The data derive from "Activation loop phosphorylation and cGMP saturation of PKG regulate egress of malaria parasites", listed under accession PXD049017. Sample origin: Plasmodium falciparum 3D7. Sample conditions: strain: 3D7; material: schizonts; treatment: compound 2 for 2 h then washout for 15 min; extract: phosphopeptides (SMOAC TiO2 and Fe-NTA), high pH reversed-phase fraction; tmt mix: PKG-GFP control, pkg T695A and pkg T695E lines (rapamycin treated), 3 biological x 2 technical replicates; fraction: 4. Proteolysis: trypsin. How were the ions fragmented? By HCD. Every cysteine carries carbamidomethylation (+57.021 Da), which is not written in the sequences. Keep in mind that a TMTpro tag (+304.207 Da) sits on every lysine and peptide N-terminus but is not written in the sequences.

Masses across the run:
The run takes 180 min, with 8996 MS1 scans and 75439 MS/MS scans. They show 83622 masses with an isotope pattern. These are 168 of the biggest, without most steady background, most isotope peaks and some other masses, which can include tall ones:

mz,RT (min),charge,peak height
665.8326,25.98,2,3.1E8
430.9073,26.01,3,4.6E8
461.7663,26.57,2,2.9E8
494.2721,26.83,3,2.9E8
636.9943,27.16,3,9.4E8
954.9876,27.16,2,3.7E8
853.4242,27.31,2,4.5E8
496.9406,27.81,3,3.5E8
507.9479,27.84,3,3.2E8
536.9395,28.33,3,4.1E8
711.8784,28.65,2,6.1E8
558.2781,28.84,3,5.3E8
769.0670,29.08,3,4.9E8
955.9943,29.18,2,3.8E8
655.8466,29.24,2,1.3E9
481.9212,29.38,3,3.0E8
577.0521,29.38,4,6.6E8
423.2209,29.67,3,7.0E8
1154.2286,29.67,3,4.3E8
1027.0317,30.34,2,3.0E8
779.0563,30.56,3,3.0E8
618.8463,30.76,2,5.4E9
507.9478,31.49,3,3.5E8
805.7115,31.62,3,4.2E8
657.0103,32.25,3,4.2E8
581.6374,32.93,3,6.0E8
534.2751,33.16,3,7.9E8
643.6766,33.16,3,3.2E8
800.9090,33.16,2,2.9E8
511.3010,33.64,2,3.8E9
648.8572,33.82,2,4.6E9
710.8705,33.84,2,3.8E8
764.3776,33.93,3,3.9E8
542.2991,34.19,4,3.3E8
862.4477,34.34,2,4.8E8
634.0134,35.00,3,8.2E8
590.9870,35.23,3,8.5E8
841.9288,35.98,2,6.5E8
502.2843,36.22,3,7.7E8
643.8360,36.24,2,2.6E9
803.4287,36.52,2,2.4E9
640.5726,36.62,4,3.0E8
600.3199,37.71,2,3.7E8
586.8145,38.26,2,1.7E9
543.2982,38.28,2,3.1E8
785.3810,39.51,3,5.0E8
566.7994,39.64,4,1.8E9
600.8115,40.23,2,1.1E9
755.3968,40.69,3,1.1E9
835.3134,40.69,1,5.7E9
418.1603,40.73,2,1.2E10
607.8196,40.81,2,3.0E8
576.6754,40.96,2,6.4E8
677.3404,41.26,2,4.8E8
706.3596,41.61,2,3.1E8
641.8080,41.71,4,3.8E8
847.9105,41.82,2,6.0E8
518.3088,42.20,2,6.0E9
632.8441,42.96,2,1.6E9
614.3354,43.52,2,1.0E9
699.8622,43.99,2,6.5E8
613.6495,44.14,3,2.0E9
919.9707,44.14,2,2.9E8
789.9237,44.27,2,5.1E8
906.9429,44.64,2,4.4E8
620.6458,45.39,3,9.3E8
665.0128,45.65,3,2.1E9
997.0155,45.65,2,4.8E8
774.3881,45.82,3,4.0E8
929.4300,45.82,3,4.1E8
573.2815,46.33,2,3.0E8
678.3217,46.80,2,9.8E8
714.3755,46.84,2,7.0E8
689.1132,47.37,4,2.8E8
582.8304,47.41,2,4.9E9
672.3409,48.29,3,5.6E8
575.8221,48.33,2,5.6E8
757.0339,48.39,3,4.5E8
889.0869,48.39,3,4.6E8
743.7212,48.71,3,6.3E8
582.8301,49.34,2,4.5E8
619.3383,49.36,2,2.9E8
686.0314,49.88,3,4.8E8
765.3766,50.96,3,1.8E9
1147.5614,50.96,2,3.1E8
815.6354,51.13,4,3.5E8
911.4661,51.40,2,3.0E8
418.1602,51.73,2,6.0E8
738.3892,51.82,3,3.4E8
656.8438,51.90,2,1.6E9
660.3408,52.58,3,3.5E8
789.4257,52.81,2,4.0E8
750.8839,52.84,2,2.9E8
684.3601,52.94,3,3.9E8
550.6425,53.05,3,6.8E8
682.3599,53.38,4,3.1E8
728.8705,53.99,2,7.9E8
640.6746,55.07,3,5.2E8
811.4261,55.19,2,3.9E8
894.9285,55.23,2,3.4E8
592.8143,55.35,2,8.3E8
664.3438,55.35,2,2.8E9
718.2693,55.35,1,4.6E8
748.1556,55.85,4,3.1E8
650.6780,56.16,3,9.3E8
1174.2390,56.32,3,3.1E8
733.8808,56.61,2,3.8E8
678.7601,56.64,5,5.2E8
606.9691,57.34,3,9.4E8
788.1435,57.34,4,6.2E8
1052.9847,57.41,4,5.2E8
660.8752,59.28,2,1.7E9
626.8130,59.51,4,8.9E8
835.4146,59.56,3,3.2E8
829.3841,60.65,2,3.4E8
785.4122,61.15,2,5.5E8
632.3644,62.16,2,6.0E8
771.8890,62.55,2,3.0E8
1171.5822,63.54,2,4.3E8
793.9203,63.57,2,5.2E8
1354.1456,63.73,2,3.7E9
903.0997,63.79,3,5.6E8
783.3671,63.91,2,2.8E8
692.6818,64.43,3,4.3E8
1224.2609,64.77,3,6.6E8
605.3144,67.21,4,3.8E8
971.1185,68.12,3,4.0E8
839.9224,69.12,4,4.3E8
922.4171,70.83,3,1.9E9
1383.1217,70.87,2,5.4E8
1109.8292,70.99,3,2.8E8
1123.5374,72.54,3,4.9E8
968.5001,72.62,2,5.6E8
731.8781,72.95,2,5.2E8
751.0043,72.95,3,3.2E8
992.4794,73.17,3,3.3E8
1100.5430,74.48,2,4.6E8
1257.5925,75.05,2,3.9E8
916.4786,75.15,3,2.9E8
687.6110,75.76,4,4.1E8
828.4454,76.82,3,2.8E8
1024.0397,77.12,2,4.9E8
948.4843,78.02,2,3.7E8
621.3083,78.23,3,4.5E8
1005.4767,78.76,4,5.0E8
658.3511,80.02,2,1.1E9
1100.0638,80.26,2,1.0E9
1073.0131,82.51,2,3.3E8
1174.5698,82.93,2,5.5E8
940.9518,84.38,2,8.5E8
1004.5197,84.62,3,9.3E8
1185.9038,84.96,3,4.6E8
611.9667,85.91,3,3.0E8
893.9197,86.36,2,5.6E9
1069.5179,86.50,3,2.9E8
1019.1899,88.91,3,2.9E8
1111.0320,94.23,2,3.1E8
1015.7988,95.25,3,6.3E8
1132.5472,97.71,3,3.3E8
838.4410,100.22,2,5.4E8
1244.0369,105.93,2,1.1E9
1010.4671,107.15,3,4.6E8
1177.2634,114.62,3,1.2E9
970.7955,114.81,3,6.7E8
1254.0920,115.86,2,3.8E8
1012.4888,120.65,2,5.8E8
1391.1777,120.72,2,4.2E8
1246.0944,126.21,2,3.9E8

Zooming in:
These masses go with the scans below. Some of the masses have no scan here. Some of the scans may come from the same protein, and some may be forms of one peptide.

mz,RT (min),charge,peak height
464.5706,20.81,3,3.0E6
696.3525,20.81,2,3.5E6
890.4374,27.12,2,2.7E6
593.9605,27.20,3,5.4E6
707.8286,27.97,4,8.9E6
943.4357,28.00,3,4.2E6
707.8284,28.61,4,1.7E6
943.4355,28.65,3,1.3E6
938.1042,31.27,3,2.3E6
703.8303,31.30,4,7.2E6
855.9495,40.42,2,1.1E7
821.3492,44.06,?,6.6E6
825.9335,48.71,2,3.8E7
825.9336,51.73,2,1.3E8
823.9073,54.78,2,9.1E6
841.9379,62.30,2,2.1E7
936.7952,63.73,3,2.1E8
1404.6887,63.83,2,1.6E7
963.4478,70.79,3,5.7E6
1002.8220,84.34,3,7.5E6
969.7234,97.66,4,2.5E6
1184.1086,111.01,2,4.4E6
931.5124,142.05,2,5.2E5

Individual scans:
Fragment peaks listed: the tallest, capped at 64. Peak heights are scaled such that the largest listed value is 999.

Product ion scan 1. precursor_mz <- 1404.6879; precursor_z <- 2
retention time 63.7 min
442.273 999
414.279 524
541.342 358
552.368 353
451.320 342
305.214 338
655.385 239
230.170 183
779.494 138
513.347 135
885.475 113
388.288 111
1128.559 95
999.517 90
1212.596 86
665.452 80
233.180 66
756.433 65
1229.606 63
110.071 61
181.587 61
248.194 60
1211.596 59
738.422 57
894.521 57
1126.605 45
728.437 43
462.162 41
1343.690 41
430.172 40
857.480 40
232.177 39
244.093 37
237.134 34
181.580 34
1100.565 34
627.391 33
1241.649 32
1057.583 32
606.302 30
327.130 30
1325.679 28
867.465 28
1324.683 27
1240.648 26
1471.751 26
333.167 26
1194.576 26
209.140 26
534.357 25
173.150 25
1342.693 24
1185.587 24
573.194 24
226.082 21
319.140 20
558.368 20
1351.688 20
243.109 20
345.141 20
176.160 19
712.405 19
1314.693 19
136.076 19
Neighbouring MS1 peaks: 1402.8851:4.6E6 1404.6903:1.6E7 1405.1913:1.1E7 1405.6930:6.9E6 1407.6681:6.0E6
Shortlist:
1. HVNTENETIQNS[Phospho]YDNITK - firm
Protein: Uncharacterized protein (PF3D7_1435600, Q8ILA8)
Annotated peaks: 451.320 -> y1, 552.368 -> y2, 665.452 -> y3, 779.494 -> y4, 894.521 -> y5, 1057.583 -> y6, 442.273 -> b1, 541.342 -> b2, 655.385 -> b3, 756.433 -> b4, 885.475 -> b5, 999.517 -> b6, 1128.559 -> b7, 1229.606 -> b8, 1342.693 -> b9, 534.357 -> y2-H2O, 1126.605 -> y7-H3PO4, 1240.648 -> y8-H3PO4, 738.422 -> b4-H2O, 867.465 -> b5-H2O, 1211.596 -> b8-H2O, 1324.683 -> b9-H2O, 414.279 -> a1, 513.347 -> a2, 627.391 -> a3, 728.437 -> a4, 857.480 -> a5, 1100.565 -> a7, 1314.693 -> a9, 226.082 -> internal EN-H2O, 243.109 -> internal QN, 244.093 -> internal EN, 327.130 -> internal NTE-H2O, 345.141 -> internal NTE, 110.071 -> H immonium, 136.076 -> Y immonium, 305.214 -> intact tag, 1212.596 -> b8-H2O isotope, 1241.649 -> y8-H3PO4 isotope, 1325.679 -> b9-H2O isotope

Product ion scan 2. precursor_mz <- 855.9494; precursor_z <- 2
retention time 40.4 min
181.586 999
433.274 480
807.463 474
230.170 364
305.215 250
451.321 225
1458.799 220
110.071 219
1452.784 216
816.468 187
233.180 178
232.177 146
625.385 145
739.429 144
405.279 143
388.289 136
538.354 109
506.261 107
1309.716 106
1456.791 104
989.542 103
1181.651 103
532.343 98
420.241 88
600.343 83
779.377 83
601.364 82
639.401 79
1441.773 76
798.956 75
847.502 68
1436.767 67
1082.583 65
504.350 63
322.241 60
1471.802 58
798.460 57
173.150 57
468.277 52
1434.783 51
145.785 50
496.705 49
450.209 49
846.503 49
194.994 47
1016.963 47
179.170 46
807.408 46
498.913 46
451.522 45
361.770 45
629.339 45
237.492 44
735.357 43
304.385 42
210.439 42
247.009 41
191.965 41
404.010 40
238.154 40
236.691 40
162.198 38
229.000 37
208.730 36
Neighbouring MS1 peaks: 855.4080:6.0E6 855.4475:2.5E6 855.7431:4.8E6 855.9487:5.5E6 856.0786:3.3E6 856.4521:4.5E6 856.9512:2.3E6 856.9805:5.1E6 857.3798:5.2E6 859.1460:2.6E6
Shortlist:
1. QVS[Phospho]SSVNSSK - fair
2. QVSS[Phospho]SVNSSK - speculative
3. QVSSS[Phospho]VNSSK - speculative
Protein: Uncharacterized protein (PF3D7_1435600, Q8ILA8)
Annotated peaks (best match): 451.321 -> y1, 538.354 -> y2, 625.385 -> y3, 739.429 -> y4, 433.274 -> b1, 532.343 -> b2, 601.364 -> b3-H3PO4, 405.279 -> a1, 504.350 -> a2, 305.215 -> intact tag

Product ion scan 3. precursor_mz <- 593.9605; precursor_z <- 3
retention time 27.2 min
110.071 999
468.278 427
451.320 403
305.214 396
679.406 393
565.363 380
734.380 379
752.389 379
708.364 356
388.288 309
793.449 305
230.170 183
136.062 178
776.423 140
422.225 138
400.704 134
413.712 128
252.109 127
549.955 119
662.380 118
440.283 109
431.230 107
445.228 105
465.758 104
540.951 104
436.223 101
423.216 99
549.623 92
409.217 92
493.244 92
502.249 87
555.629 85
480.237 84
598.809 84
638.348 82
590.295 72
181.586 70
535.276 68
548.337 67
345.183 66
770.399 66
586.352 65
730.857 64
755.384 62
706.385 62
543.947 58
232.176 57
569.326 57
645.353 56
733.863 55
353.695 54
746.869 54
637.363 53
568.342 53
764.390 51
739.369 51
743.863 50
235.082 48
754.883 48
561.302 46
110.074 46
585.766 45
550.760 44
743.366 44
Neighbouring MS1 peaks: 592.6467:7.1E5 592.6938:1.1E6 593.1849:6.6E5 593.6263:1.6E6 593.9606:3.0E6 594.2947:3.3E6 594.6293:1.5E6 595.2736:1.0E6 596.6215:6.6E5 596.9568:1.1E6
Shortlist:
1. YTS[Phospho]NHNNNK - firm
Protein: Uncharacterized protein (PF3D7_1435600, Q8ILA8)
Annotated peaks: 451.320 -> y1, 565.363 -> y2, 679.406 -> y3, 793.449 -> y4, 465.758 -> y5²⁺, 468.278 -> b1, 569.326 -> b2, 548.337 -> y2-NH3, 662.380 -> y3-NH3, 776.423 -> y4-NH3, 638.348 -> b3-H3PO4, 752.389 -> b4-H3PO4, 445.228 -> b5-H3PO4²⁺, 502.249 -> b6-H3PO4²⁺, 440.283 -> a1, 561.302 -> parent-H3PO4³⁺, 252.109 -> internal NH, 110.071 -> H immonium, 305.214 -> intact tag

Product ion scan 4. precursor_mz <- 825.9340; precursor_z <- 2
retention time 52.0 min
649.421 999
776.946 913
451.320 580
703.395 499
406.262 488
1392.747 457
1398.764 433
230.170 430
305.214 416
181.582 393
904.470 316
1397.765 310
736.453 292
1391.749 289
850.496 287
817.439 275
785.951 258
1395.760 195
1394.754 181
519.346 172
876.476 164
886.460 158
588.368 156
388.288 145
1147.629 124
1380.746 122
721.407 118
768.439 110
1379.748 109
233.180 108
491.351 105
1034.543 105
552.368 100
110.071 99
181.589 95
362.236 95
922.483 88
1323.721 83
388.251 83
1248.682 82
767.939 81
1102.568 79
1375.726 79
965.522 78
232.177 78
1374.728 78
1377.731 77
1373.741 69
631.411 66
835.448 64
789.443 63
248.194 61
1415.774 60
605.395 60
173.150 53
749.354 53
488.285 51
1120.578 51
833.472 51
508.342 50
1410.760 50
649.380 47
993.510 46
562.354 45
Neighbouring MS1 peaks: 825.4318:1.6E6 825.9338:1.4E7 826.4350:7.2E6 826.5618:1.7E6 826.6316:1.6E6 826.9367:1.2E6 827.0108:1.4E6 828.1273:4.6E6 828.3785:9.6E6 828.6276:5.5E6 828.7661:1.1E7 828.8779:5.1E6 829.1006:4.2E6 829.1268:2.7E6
Shortlist:
1. TLS[Phospho]DNSPTK - firm
Protein: Uncharacterized protein (PF3D7_1435600, Q8ILA8)
Annotated peaks: 451.320 -> y1, 552.368 -> y2, 649.421 -> y3, 736.453 -> y4, 850.496 -> y5, 965.522 -> y6, 406.262 -> b1, 519.346 -> b2, 631.411 -> y3-H2O, 833.472 -> y5-NH3, 1034.543 -> y7-H3PO4, 1147.629 -> y8-H3PO4, 588.368 -> b3-H3PO4, 703.395 -> b4-H3PO4, 817.439 -> b5-H3PO4, 904.470 -> b6-H3PO4, 1102.568 -> b8-H3PO4, 491.351 -> a2, 776.946 -> parent-H3PO4²⁺, 305.214 -> intact tag

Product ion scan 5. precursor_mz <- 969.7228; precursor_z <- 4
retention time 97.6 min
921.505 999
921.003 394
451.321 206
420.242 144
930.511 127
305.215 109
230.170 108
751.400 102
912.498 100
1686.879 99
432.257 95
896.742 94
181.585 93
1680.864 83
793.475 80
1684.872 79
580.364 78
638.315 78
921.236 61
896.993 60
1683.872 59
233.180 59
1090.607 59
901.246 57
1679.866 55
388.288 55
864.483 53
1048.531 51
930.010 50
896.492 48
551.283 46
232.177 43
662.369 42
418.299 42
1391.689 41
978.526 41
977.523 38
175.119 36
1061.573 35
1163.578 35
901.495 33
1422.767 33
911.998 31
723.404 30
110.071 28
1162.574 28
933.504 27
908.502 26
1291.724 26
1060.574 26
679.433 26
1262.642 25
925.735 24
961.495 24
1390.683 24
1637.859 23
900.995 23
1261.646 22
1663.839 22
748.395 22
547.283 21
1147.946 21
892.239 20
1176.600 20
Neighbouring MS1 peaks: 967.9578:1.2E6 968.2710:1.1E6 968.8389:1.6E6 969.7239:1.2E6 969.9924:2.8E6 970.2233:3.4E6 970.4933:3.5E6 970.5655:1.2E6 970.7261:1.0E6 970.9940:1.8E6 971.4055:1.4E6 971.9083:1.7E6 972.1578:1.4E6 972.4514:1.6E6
Shortlist:
1. IEDKVS[Phospho]T[Phospho]IS[Phospho]ACEKSDVNVTTNGISR - fair
2. IEDKVS[Phospho]TIS[Phospho]ACEKS[Phospho]DVNVTTNGISR - speculative
Protein: Uncharacterized protein (PF3D7_1435600, Q8ILA8), if the peptide is right
Annotated peaks (best match): 175.119 -> y1, 432.257 -> y4, 748.395 -> y7, 1060.574 -> y10, 1262.642 -> y12, 912.498 -> y14²⁺, 418.299 -> b1, 662.369 -> b3, 305.215 -> intact tag

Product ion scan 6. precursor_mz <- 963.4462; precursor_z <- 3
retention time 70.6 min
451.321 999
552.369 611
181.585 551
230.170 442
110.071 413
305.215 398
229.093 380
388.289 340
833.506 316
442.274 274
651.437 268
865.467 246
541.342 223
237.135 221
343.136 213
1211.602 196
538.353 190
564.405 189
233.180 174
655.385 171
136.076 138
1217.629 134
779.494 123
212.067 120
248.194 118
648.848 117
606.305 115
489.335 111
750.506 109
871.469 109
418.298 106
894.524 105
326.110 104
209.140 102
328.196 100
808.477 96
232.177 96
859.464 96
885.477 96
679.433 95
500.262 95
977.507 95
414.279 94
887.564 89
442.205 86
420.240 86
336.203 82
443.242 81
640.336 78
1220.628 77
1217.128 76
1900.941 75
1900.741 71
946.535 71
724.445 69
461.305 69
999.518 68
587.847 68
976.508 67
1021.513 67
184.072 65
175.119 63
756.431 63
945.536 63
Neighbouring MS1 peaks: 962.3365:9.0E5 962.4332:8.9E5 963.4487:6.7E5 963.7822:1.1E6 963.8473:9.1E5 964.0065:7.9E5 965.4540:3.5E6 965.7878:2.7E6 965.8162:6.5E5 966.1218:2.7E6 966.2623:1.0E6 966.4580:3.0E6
Relative to scan 1, this peptide measures about 79.96 Da heavier. Recurring here: scan 1's b3, b4, b5, b6, y1, y2, y4 and y5.
Shortlist:
1. HVNTENET[Phospho]IQNS[Phospho]YDNITK - fair
2. HVNTENET[Phospho]IQNSY[Phospho]DNITK - speculative
Protein: Uncharacterized protein (PF3D7_1435600, Q8ILA8)
Annotated peaks (best match): 451.321 -> y1, 552.369 -> y2, 779.494 -> y4, 894.524 -> y5, 442.274 -> b1, 541.342 -> b2, 655.385 -> b3, 328.196 -> b3²⁺, 756.431 -> b4, 885.477 -> b5, 443.242 -> b5²⁺, 999.518 -> b6, 500.262 -> b6²⁺, 1211.602 -> b8-H3PO4, 606.305 -> b8-H3PO4²⁺, 414.279 -> a1, 110.071 -> H immonium, 136.076 -> Y immonium, 305.215 -> intact tag

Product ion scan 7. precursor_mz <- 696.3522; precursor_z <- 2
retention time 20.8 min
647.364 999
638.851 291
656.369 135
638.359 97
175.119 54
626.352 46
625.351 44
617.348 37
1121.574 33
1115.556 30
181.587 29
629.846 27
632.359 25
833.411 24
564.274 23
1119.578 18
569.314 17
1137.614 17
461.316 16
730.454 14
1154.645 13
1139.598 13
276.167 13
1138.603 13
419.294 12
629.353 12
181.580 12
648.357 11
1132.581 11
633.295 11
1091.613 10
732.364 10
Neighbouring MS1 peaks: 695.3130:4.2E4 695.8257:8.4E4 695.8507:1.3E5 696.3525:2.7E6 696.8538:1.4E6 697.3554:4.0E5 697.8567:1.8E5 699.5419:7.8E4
Shortlist:
1. RTVS[Phospho]SNSTR - good
Protein: Uncharacterized protein (PF3D7_1435600, Q8ILA8)
Annotated peaks: 175.119 -> y1, 276.167 -> y2, 564.274 -> y5, 461.316 -> b1, 633.295 -> y6-H3PO4, 732.364 -> y7-H3PO4, 833.411 -> y8-H3PO4, 730.454 -> b4-H3PO4, 647.364 -> parent-H3PO4²⁺

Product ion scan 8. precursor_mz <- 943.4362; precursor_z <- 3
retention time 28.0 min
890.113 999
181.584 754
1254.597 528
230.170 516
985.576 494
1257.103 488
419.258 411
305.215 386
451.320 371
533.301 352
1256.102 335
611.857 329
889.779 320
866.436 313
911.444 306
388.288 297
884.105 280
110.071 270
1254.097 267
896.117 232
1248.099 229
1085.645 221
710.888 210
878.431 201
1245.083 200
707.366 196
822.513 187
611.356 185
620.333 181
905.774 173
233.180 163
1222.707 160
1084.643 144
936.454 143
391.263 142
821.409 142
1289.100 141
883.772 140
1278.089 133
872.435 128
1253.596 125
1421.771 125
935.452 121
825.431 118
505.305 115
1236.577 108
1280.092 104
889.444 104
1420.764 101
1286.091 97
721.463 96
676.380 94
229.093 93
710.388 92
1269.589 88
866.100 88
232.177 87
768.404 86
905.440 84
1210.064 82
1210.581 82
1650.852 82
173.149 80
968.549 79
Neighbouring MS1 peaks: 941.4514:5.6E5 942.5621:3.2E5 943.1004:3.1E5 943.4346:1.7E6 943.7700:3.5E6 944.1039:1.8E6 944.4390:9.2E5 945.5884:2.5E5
Shortlist:
1. NNSSNNM[Oxidation]NDS[Phospho]EHVYTNRK - firm
Protein: Uncharacterized protein (PF3D7_1435600, Q8ILA8)
Annotated peaks: 451.320 -> y1, 721.463 -> y3, 822.513 -> y4, 985.576 -> y5, 1084.643 -> y6, 611.356 -> y7²⁺, 419.258 -> b1, 533.301 -> b2, 620.333 -> b3, 707.366 -> b4, 821.409 -> b5, 935.452 -> b6, 968.549 -> y5-NH3, 710.388 -> y9-H3PO4²⁺, 391.263 -> a1, 505.305 -> a2, 110.071 -> H immonium, 305.215 -> intact tag, 936.454 -> b6 isotope

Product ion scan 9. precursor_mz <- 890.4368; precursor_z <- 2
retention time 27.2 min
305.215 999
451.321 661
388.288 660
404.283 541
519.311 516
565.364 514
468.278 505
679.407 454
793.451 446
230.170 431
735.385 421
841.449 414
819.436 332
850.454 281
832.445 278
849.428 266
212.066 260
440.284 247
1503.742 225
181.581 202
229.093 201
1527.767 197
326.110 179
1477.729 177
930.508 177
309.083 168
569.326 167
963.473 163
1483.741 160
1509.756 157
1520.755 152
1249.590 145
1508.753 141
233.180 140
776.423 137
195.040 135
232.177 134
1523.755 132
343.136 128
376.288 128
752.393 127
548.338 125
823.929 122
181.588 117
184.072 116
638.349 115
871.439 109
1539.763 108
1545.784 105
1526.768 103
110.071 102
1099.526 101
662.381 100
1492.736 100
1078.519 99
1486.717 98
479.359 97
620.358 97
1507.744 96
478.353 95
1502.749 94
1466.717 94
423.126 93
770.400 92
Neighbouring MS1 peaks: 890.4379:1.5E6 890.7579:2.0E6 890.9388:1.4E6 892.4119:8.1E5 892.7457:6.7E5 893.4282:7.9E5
The same neutral mass as scan 3, in a different charge state and at about the same time. Shared peaks include scan 3's b1, b2, y1, y2, y3 and y4.
Shortlist:
1. YTS[Phospho]NHNNNK - firm
Protein: Uncharacterized protein (PF3D7_1435600, Q8ILA8)
Annotated peaks: 451.321 -> y1, 565.364 -> y2, 679.407 -> y3, 793.451 -> y4, 930.508 -> y5, 468.278 -> b1, 569.326 -> b2, 548.338 -> y2-NH3, 662.381 -> y3-NH3, 776.423 -> y4-NH3, 638.349 -> b3-H3PO4, 752.393 -> b4-H3PO4, 440.284 -> a1, 841.449 -> parent-H3PO4²⁺, 343.136 -> internal NNN, 110.071 -> H immonium, 305.215 -> intact tag

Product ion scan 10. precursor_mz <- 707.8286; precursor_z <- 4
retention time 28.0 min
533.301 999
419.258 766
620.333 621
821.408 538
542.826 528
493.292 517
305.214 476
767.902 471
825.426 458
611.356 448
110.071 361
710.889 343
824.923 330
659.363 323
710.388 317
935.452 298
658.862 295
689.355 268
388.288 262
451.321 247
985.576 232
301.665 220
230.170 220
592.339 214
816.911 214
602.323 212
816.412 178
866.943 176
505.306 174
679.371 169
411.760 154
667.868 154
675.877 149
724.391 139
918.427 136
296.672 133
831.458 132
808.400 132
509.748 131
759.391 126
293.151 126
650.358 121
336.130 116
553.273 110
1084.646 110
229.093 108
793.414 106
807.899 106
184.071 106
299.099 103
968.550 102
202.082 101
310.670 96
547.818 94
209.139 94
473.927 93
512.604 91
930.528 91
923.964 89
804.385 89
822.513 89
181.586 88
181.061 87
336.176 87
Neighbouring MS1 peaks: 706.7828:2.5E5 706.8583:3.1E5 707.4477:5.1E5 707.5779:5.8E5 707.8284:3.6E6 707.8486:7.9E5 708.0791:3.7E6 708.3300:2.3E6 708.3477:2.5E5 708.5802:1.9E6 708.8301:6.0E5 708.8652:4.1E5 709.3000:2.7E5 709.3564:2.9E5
Same neutral mass as scan 8, at another charge and at about the same time. The peaks in common include that scan's b3, b5, b6, y1, y4, y5, y6 and y7²⁺.
Shortlist:
1. NNSSNNM[Oxidation]NDS[Phospho]EHVYTNRK - firm
Protein: Uncharacterized protein (PF3D7_1435600, Q8ILA8)
Annotated peaks: 451.321 -> y1, 822.513 -> y4, 411.760 -> y4²⁺, 985.576 -> y5, 493.292 -> y5²⁺, 1084.646 -> y6, 542.826 -> y6²⁺, 611.356 -> y7²⁺, 675.877 -> y8²⁺, 419.258 -> b1, 533.301 -> b2, 620.333 -> b3, 821.408 -> b5, 935.452 -> b6, 968.550 -> y5-NH3, 710.388 -> y9-H3PO4²⁺, 767.902 -> y10-H3PO4²⁺, 824.923 -> y11-H3PO4²⁺, 602.323 -> b3-H2O, 689.355 -> b4-H2O, 804.385 -> b5-NH3, 918.427 -> b6-NH3, 505.306 -> a2, 592.339 -> a3, 793.414 -> a5, 184.071 -> internal NS-H2O, 202.082 -> internal NS, 229.093 -> internal NN, 110.071 -> H immonium, 305.214 -> intact tag, 710.889 -> y9-H3PO4²⁺ isotope, 825.426 -> y11-H3PO4²⁺ isotope

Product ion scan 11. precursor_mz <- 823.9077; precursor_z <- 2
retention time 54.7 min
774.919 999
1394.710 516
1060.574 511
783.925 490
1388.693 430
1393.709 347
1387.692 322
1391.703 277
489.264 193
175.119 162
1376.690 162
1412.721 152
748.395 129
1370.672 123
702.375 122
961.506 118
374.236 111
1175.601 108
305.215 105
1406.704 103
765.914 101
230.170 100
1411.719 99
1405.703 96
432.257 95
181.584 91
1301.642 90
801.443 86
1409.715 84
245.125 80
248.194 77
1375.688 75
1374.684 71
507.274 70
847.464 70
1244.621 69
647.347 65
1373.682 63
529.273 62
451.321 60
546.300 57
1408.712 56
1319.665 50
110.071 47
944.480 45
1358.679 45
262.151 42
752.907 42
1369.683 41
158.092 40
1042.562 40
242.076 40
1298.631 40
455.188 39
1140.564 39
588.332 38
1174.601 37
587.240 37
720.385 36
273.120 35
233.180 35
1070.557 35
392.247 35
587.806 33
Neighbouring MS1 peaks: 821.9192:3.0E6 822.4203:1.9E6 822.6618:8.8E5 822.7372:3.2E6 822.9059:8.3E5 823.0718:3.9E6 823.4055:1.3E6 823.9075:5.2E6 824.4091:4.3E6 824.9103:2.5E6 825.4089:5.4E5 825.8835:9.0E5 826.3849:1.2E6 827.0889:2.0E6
Shortlist:
1. S[Phospho]DVNVTTNGISR - firm
Protein: Uncharacterized protein (PF3D7_1435600, Q8ILA8)
Annotated peaks: 175.119 -> y1, 262.151 -> y2, 432.257 -> y4, 546.300 -> y5, 647.347 -> y6, 748.395 -> y7, 847.464 -> y8, 961.506 -> y9, 1060.574 -> y10, 1175.601 -> y11, 587.240 -> b2, 158.092 -> y1-NH3, 245.125 -> y2-NH3, 529.273 -> y5-NH3, 944.480 -> y9-NH3, 1042.562 -> y10-H2O, 489.264 -> b2-H3PO4, 588.332 -> b3-H3PO4, 702.375 -> b4-H3PO4, 801.443 -> b5-H3PO4, 1174.601 -> b9-H3PO4, 774.919 -> parent-H3PO4²⁺, 273.120 -> internal TNG, 305.215 -> intact tag

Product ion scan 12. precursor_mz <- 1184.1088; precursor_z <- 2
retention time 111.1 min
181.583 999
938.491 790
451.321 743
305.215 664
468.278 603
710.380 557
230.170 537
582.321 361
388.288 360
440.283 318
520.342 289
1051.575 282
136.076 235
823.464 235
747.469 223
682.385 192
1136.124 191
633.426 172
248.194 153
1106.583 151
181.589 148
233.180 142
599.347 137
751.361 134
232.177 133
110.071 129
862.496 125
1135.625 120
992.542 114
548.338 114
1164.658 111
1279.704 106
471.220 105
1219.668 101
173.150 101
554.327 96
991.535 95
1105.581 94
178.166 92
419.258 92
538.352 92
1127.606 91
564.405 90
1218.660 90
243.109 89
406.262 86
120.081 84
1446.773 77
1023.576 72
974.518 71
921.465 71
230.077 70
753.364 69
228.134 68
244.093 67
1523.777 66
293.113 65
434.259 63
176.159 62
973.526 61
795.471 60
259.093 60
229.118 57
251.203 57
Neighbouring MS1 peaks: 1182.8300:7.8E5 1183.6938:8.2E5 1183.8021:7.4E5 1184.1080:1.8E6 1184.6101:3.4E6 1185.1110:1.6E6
Shortlist:
1. YNQIDILNEDNLS[Phospho]K - firm
Protein: Uncharacterized protein (PF3D7_1435600, Q8ILA8)
Annotated peaks: 451.321 -> y1, 468.278 -> b1, 582.321 -> b2, 710.380 -> b3, 823.464 -> b4, 938.491 -> b5, 1051.575 -> b6, 1164.658 -> b7, 520.342 -> y2-H3PO4, 633.426 -> y3-H3PO4, 747.469 -> y4-H3PO4, 862.496 -> y5-H3PO4, 991.535 -> y6-H3PO4, 1105.581 -> y7-H3PO4, 1218.660 -> y8-H3PO4, 1446.773 -> y10-H3PO4, 921.465 -> b5-NH3, 440.283 -> a1, 554.327 -> a2, 682.385 -> a3, 795.471 -> a4, 1023.576 -> a6, 228.134 -> internal LN, 229.118 -> internal ID, 230.077 -> internal DN, 243.109 -> internal NQ, 244.093 -> internal NE, 471.220 -> internal NQID, 136.076 -> Y immonium, 305.215 -> intact tag, 992.542 -> y6-H3PO4 isotope, 1219.668 -> y8-H3PO4 isotope

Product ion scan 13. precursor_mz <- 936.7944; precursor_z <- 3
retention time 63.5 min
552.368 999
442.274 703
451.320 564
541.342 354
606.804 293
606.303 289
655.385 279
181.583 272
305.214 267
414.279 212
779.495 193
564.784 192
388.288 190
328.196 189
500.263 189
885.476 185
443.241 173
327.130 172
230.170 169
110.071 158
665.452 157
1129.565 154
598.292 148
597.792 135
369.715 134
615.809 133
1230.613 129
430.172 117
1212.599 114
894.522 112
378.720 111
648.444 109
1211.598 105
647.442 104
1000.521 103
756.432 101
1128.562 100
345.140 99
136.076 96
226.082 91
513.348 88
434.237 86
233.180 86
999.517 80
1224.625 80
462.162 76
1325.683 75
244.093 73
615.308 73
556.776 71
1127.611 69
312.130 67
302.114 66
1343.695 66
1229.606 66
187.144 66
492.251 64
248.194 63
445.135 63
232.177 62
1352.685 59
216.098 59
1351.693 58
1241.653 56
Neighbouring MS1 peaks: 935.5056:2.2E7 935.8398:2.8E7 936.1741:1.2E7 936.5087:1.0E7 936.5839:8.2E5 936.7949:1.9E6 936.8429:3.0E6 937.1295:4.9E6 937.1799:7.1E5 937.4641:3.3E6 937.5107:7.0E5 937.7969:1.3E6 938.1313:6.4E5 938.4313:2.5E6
The same neutral mass as scan 1, at another charge and at about the same time. Shared peaks include scan 1's b6, b7, b8, y1, y2, y3, y4 and y5.
Shortlist:
1. HVNTENETIQNS[Phospho]YDNITK - fair
2. HVNTENETIQNSY[Phospho]DNITK - speculative
3. HVNTENET[Phospho]IQNSYDNITK - speculative
Protein: Uncharacterized protein (PF3D7_1435600, Q8ILA8)
Annotated peaks (best match): 451.320 -> y1, 552.368 -> y2, 665.452 -> y3, 779.495 -> y4, 894.522 -> y5, 442.274 -> b1, 541.342 -> b2, 655.385 -> b3, 328.196 -> b3²⁺, 756.432 -> b4, 378.720 -> b4²⁺, 885.476 -> b5, 443.241 -> b5²⁺, 999.517 -> b6, 500.263 -> b6²⁺, 1128.562 -> b7, 564.784 -> b7²⁺, 1229.606 -> b8, 615.308 -> b8²⁺, 647.442 -> y3-H2O, 369.715 -> b4-H2O²⁺, 434.237 -> b5-H2O²⁺, 1211.598 -> b8-H2O, 606.303 -> b8-H2O²⁺, 414.279 -> a1, 513.348 -> a2, 216.098 -> internal NT, 226.082 -> internal EN-H2O, 244.093 -> internal EN, 327.130 -> internal NTE-H2O, 345.140 -> internal NTE, 110.071 -> H immonium, 136.076 -> Y immonium, 305.214 -> intact tag, 606.804 -> b8-H2O²⁺ isotope, 1212.599 -> b8-H2O isotope

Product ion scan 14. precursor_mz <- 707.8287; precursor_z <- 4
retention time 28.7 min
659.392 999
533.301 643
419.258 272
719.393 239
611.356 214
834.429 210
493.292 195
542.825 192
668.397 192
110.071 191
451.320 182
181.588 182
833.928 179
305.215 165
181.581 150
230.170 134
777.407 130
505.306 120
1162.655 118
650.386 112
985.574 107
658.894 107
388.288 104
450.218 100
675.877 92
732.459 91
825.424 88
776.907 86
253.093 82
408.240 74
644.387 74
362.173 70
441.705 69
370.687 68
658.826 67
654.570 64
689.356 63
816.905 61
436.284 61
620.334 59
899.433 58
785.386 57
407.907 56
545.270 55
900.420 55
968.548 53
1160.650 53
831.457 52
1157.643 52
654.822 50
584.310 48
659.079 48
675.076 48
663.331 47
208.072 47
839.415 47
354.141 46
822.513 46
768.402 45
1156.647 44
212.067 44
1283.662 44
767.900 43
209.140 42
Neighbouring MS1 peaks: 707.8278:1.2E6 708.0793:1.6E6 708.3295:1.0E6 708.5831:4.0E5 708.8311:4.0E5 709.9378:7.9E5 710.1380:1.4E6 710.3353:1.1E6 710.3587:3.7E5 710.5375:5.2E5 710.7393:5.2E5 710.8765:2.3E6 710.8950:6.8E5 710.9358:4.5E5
The same precursor as scan 10. A modification may sit on another residue here, which would move the fragments between the two sites. Shared peaks include that scan's b3, y1, y4, y5, y5²⁺, y6²⁺, y7²⁺ and y8²⁺.
Shortlist:
1. NNSS[Phospho]NNM[Oxidation]NDSEHVYTNRK - good
Protein: Uncharacterized protein (PF3D7_1435600, Q8ILA8)
Annotated peaks: 451.320 -> y1, 822.513 -> y4, 985.574 -> y5, 493.292 -> y5²⁺, 542.825 -> y6²⁺, 611.356 -> y7²⁺, 407.907 -> y7³⁺, 675.877 -> y8²⁺, 719.393 -> y9²⁺, 776.907 -> y10²⁺, 833.928 -> y11²⁺, 419.258 -> b1, 533.301 -> b2, 620.334 -> b3, 968.548 -> y5-NH3, 767.900 -> y10-H2O²⁺, 689.356 -> b4-H3PO4, 505.306 -> a2, 354.141 -> internal SEH, 110.071 -> H immonium, 305.215 -> intact tag, 408.240 -> y7³⁺ isotope, 768.402 -> y10-H2O²⁺ isotope, 777.407 -> y10²⁺ isotope, 834.429 -> y11²⁺ isotope

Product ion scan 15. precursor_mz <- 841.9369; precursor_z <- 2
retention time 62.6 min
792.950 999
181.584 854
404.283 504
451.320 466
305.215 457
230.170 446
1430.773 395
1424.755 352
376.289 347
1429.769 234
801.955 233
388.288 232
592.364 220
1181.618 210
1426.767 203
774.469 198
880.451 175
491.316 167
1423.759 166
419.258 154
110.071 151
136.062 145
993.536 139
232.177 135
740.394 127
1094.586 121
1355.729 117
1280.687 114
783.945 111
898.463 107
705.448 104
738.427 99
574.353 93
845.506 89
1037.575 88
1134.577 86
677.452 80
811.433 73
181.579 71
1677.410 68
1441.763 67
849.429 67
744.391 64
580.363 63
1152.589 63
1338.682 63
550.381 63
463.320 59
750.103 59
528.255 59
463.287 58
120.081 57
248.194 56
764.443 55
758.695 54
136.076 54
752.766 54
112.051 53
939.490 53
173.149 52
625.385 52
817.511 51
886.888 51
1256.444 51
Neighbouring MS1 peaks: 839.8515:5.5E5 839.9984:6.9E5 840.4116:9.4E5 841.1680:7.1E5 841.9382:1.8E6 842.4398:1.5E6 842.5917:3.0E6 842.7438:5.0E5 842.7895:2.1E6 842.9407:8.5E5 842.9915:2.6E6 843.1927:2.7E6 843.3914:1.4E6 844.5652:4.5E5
Shortlist:
1. VSTIS[Phospho]ACEK - firm
Protein: Uncharacterized protein (PF3D7_1435600, Q8ILA8)
Annotated peaks: 451.320 -> y1, 580.363 -> y2, 740.394 -> y3, 811.433 -> y4, 404.283 -> b1, 491.316 -> b2, 592.364 -> b3, 705.448 -> b4, 880.451 -> y5-H3PO4, 993.536 -> y6-H3PO4, 1094.586 -> y7-H3PO4, 1181.618 -> y8-H3PO4, 574.353 -> b3-H2O, 774.469 -> b5-H3PO4, 845.506 -> b6-H3PO4, 1134.577 -> b8-H3PO4, 376.289 -> a1, 463.320 -> a2, 677.452 -> a4, 792.950 -> parent-H3PO4²⁺, 305.215 -> intact tag

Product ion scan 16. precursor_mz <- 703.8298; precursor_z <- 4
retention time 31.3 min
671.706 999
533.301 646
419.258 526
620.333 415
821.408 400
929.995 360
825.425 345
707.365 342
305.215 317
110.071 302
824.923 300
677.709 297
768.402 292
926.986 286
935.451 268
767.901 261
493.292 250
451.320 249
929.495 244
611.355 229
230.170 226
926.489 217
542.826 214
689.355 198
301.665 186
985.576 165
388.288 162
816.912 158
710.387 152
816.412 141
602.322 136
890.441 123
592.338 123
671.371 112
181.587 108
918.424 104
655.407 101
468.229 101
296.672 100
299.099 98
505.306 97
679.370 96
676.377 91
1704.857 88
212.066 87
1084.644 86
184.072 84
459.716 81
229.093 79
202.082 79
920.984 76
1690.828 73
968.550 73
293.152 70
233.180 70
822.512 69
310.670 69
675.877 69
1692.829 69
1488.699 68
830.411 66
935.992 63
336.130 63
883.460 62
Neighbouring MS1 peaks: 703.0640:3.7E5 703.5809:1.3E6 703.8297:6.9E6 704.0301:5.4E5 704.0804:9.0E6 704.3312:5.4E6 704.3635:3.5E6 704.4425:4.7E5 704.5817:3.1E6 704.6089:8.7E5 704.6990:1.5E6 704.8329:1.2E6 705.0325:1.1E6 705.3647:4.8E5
Relative to scan 10, this peptide measures about 16.00 Da lighter. Shared peaks include scan 10's y1, y4, y5, y5²⁺, y6, y6²⁺, y7²⁺ and y8²⁺.
Shortlist:
1. NNSSNNMNDS[Phospho]EHVYTNRK - firm
Protein: Uncharacterized protein (PF3D7_1435600, Q8ILA8)
Annotated peaks: 451.320 -> y1, 822.512 -> y4, 985.576 -> y5, 493.292 -> y5²⁺, 1084.644 -> y6, 542.826 -> y6²⁺, 611.355 -> y7²⁺, 675.877 -> y8²⁺, 419.258 -> b1, 533.301 -> b2, 620.333 -> b3, 707.365 -> b4, 821.408 -> b5, 935.451 -> b6, 968.550 -> y5-NH3, 710.387 -> y9-H3PO4²⁺, 767.901 -> y10-H3PO4²⁺, 824.923 -> y11-H3PO4²⁺, 890.441 -> y12-H3PO4²⁺, 602.322 -> b3-H2O, 689.355 -> b4-H2O, 918.424 -> b6-NH3, 505.306 -> a2, 592.338 -> a3, 679.370 -> a4, 184.072 -> internal NS-H2O, 202.082 -> internal NS, 229.093 -> internal NN, 110.071 -> H immonium, 305.215 -> intact tag, 676.377 -> y8²⁺ isotope, 768.402 -> y10-H3PO4²⁺ isotope, 825.425 -> y11-H3PO4²⁺ isotope

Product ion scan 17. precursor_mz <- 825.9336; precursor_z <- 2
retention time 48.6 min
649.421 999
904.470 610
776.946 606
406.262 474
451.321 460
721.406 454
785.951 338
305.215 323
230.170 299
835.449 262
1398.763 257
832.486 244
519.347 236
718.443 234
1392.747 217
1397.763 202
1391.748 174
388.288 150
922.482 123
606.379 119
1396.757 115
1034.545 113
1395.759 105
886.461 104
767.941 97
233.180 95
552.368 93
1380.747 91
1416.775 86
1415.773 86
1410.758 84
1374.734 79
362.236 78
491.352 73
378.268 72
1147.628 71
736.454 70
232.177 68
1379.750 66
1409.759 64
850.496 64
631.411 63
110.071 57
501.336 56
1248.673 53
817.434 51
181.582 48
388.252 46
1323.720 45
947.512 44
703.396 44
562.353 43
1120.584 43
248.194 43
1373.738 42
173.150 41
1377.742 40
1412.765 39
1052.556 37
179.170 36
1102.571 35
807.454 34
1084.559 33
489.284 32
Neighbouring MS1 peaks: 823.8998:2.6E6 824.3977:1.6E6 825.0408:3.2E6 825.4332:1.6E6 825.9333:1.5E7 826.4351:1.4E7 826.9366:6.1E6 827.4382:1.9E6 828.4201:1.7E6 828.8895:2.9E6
The same precursor as scan 4, but 3 min earlier. A modification may sit on another residue here, which would move the fragments between the two sites. Shared peaks include that scan's b1, b2, y1, y2 and y3.
Shortlist:
1. TLSDNS[Phospho]PTK - firm
Protein: Uncharacterized protein (PF3D7_1435600, Q8ILA8)
Annotated peaks: 451.321 -> y1, 552.368 -> y2, 649.421 -> y3, 406.262 -> b1, 519.347 -> b2, 606.379 -> b3, 721.406 -> b4, 835.449 -> b5, 631.411 -> y3-H2O, 718.443 -> y4-H3PO4, 832.486 -> y5-H3PO4, 947.512 -> y6-H3PO4, 1034.545 -> y7-H3PO4, 1147.628 -> y8-H3PO4, 501.336 -> b2-H2O, 703.396 -> b4-H2O, 904.470 -> b6-H3PO4, 1102.571 -> b8-H3PO4, 378.268 -> a1, 491.352 -> a2, 807.454 -> a5, 776.946 -> parent-H3PO4²⁺, 305.215 -> intact tag

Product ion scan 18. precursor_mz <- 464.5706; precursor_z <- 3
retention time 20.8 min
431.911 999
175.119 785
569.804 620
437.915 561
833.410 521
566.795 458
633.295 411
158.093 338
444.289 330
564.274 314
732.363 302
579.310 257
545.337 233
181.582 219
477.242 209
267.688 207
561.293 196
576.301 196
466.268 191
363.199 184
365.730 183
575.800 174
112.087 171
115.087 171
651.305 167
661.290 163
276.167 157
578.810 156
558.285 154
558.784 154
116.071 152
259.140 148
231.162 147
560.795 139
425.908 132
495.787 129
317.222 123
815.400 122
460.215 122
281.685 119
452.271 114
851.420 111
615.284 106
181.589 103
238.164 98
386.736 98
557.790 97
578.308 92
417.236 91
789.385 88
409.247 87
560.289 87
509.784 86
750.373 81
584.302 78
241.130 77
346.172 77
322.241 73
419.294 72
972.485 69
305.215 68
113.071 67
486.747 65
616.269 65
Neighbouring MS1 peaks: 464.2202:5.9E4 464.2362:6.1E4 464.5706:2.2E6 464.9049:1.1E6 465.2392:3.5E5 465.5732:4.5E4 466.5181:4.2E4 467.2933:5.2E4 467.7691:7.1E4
The same neutral mass as scan 7, at another charge and at about the same time. Recurring here: that scan's y1, y2 and y5.
Shortlist:
1. RTVS[Phospho]SNSTR - good
Protein: Uncharacterized protein (PF3D7_1435600, Q8ILA8)
Annotated peaks: 175.119 -> y1, 276.167 -> y2, 363.199 -> y3, 477.242 -> y4, 564.274 -> y5, 231.162 -> b1²⁺, 281.685 -> b2²⁺, 158.093 -> y1-NH3, 259.140 -> y2-NH3, 346.172 -> y3-NH3, 460.215 -> y4-NH3, 633.295 -> y6-H3PO4, 732.363 -> y7-H3PO4, 833.410 -> y8-H3PO4, 545.337 -> b2-NH3, 365.730 -> b4-H3PO4²⁺, 409.247 -> b5-H3PO4²⁺, 466.268 -> b6-H3PO4²⁺, 509.784 -> b7-H3PO4²⁺, 431.911 -> parent-H3PO4³⁺, 112.087 -> R-NH3 immonium, 305.215 -> intact tag

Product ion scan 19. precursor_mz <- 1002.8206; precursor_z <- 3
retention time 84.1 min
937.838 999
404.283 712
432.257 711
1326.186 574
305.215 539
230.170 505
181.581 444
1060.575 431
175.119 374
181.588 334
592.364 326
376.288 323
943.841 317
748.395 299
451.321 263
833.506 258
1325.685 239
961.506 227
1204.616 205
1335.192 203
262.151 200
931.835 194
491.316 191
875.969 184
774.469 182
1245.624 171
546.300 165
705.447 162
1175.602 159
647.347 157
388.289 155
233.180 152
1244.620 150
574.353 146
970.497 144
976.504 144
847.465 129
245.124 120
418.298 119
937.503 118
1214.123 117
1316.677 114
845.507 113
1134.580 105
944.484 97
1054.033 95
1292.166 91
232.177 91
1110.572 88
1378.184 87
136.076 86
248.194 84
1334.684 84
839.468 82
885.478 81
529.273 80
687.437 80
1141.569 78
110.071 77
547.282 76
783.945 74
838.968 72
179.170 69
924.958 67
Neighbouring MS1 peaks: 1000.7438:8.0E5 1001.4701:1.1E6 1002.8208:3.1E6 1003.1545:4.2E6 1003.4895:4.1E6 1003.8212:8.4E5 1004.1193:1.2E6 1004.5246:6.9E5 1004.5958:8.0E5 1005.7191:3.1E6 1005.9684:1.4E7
Against scan 15, the neutral mass is about 1323.58 Da heavier. The peaks in common include scan 15's b1, b2, b3 and b4.
Shortlist:
1. VSTIS[Phospho]ACEKS[Phospho]DVNVTTNGISR - firm
Protein: Uncharacterized protein (PF3D7_1435600, Q8ILA8)
Annotated peaks: 175.119 -> y1, 262.151 -> y2, 432.257 -> y4, 546.300 -> y5, 647.347 -> y6, 748.395 -> y7, 847.465 -> y8, 961.506 -> y9, 1060.575 -> y10, 1175.602 -> y11, 404.283 -> b1, 491.316 -> b2, 592.364 -> b3, 705.447 -> b4, 245.124 -> y2-NH3, 529.273 -> y5-NH3, 944.484 -> y9-NH3, 1244.620 -> y12-H3PO4, 838.968 -> y13-H3PO4²⁺, 574.353 -> b3-H2O, 687.437 -> b4-H2O, 774.469 -> b5-H3PO4, 845.507 -> b6-H3PO4, 1134.580 -> b8-H3PO4, 783.945 -> b9-H3PO4²⁺, 924.958 -> b11-H3PO4²⁺, 376.288 -> a1, 305.215 -> intact tag, 839.468 -> y13-H3PO4²⁺ isotope, 1245.624 -> y12-H3PO4 isotope

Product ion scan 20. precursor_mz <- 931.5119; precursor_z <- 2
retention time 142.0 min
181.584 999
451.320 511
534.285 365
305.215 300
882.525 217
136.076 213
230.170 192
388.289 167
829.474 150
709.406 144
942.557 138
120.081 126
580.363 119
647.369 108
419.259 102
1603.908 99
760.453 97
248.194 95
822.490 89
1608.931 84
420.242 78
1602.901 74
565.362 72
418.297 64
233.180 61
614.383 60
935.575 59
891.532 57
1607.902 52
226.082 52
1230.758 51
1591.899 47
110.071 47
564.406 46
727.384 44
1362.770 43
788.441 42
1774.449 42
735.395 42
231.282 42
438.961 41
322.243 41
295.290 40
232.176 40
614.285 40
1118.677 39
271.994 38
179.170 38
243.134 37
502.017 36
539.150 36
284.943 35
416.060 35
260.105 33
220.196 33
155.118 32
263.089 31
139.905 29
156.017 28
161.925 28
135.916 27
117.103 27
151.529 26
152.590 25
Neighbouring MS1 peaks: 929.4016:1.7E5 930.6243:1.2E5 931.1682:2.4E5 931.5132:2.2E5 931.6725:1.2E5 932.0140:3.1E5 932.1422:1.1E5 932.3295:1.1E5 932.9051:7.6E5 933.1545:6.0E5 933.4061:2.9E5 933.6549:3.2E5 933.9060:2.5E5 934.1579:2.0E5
Shortlist:
1. NDLLS[Phospho]IIEEK - firm
Protein: Uncharacterized protein (PF3D7_1435600, Q8ILA8)
Annotated peaks: 451.320 -> y1, 580.363 -> y2, 709.406 -> y3, 822.490 -> y4, 935.575 -> y5, 419.259 -> b1, 534.285 -> b2, 647.369 -> b3, 760.453 -> b4, 1230.758 -> y8-H3PO4, 829.474 -> b5-H3PO4, 942.557 -> b6-H3PO4, 882.525 -> parent-H3PO4²⁺, 305.215 -> intact tag

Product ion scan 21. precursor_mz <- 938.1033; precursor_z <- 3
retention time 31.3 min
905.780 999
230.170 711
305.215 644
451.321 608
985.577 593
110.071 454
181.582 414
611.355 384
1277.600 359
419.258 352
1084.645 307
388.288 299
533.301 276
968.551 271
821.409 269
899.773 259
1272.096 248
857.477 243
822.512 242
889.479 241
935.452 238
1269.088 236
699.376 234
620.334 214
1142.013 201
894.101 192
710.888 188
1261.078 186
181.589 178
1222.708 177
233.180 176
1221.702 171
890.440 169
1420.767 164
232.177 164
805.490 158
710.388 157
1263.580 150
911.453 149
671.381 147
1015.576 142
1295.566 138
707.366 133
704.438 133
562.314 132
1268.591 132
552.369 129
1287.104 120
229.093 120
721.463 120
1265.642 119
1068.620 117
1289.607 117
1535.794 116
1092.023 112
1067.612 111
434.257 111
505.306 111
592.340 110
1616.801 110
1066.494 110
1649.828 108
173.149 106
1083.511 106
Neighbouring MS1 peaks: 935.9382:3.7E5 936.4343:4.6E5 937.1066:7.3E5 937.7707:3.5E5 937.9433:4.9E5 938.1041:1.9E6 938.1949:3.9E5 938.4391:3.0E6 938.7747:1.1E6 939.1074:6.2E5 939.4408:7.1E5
The same neutral mass as scan 16, at another charge and at about the same time. Shared peaks include scan 16's b4, b5, b6, y1, y4, y5, y6 and y7²⁺.
Shortlist:
1. NNSSNNMNDS[Phospho]EHVYTNRK - firm
Protein: Uncharacterized protein (PF3D7_1435600, Q8ILA8)
Annotated peaks: 451.321 -> y1, 721.463 -> y3, 822.512 -> y4, 985.577 -> y5, 1084.645 -> y6, 1221.702 -> y7, 611.355 -> y7²⁺, 419.258 -> b1, 533.301 -> b2, 620.334 -> b3, 707.366 -> b4, 821.409 -> b5, 935.452 -> b6, 1066.494 -> b7, 1295.566 -> b9, 704.438 -> y3-NH3, 805.490 -> y4-NH3, 968.551 -> y5-NH3, 1067.612 -> y6-NH3, 710.388 -> y9-H3PO4²⁺, 890.440 -> y12-H3PO4²⁺, 505.306 -> a2, 592.340 -> a3, 110.071 -> H immonium, 305.215 -> intact tag, 710.888 -> y9-H3PO4²⁺ isotope, 1068.620 -> y6-NH3 isotope, 1222.708 -> y7 isotope

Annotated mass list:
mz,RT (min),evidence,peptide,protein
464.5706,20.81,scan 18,RTVS[Phospho]SNSTR,Uncharacterized protein (Q8ILA8)
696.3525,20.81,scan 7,RTVS[Phospho]SNSTR,Uncharacterized protein (Q8ILA8)
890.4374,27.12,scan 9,YTS[Phospho]NHNNNK,Uncharacterized protein (Q8ILA8)
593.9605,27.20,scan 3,YTS[Phospho]NHNNNK,Uncharacterized protein (Q8ILA8)
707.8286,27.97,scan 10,NNSSNNM[Oxidation]NDS[Phospho]EHVYTNRK,Uncharacterized protein (Q8ILA8)
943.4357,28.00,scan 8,NNSSNNM[Oxidation]NDS[Phospho]EHVYTNRK,Uncharacterized protein (Q8ILA8)
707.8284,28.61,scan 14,NNSS[Phospho]NNM[Oxidation]NDSEHVYTNRK,Uncharacterized protein (Q8ILA8)
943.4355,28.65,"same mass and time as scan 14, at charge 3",NNSS[Phospho]NNM[Oxidation]NDSEHVYTNRK,Uncharacterized protein (Q8ILA8)
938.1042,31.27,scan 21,NNSSNNMNDS[Phospho]EHVYTNRK,Uncharacterized protein (Q8ILA8)
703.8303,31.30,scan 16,NNSSNNMNDS[Phospho]EHVYTNRK,Uncharacterized protein (Q8ILA8)
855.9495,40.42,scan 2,QVS[Phospho]SSVNSSK (site uncertain),Uncharacterized protein (Q8ILA8)
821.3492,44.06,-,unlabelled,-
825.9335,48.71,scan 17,TLSDNS[Phospho]PTK,Uncharacterized protein (Q8ILA8)
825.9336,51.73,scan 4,TLS[Phospho]DNSPTK,Uncharacterized protein (Q8ILA8)
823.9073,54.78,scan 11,S[Phospho]DVNVTTNGISR,Uncharacterized protein (Q8ILA8)
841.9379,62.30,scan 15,VSTIS[Phospho]ACEK,Uncharacterized protein (Q8ILA8)
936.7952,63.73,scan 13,HVNTENETIQNS[Phospho]YDNITK (site uncertain),Uncharacterized protein (Q8ILA8)
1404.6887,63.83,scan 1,HVNTENETIQNS[Phospho]YDNITK,Uncharacterized protein (Q8ILA8)
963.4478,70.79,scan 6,HVNTENET[Phospho]IQNS[Phospho]YDNITK (site uncertain),Uncharacterized protein (Q8ILA8)
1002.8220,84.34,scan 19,VSTIS[Phospho]ACEKS[Phospho]DVNVTTNGISR,Uncharacterized protein (Q8ILA8)
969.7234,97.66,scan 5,IEDKVS[Phospho]T[Phospho]IS[Phospho]ACEKSDVNVTTNGISR (uncertain),"Uncharacterized protein (Q8ILA8), if the peptide is right"
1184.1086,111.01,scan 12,YNQIDILNEDNLS[Phospho]K,Uncharacterized protein (Q8ILA8)
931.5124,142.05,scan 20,NDLLS[Phospho]IIEEK,Uncharacterized protein (Q8ILA8)

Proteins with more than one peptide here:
- Scans 1, 2, 3, 4, 6, 7, 8, 9, 10, 11, 12, 13, 14, 15, 16, 17, 18, 19, 20 and 21: 11 peptides of Uncharacterized protein (PF3D7_1435600, Q8ILA8). These scans cover residues 841-861, 968-977, 1322-1330, 1405-1413, 1506-1523, 1536-1549, 1566-1583, 1701-1710 and 1730-1738 of its 1788 residues. Scan 5 may belong here too.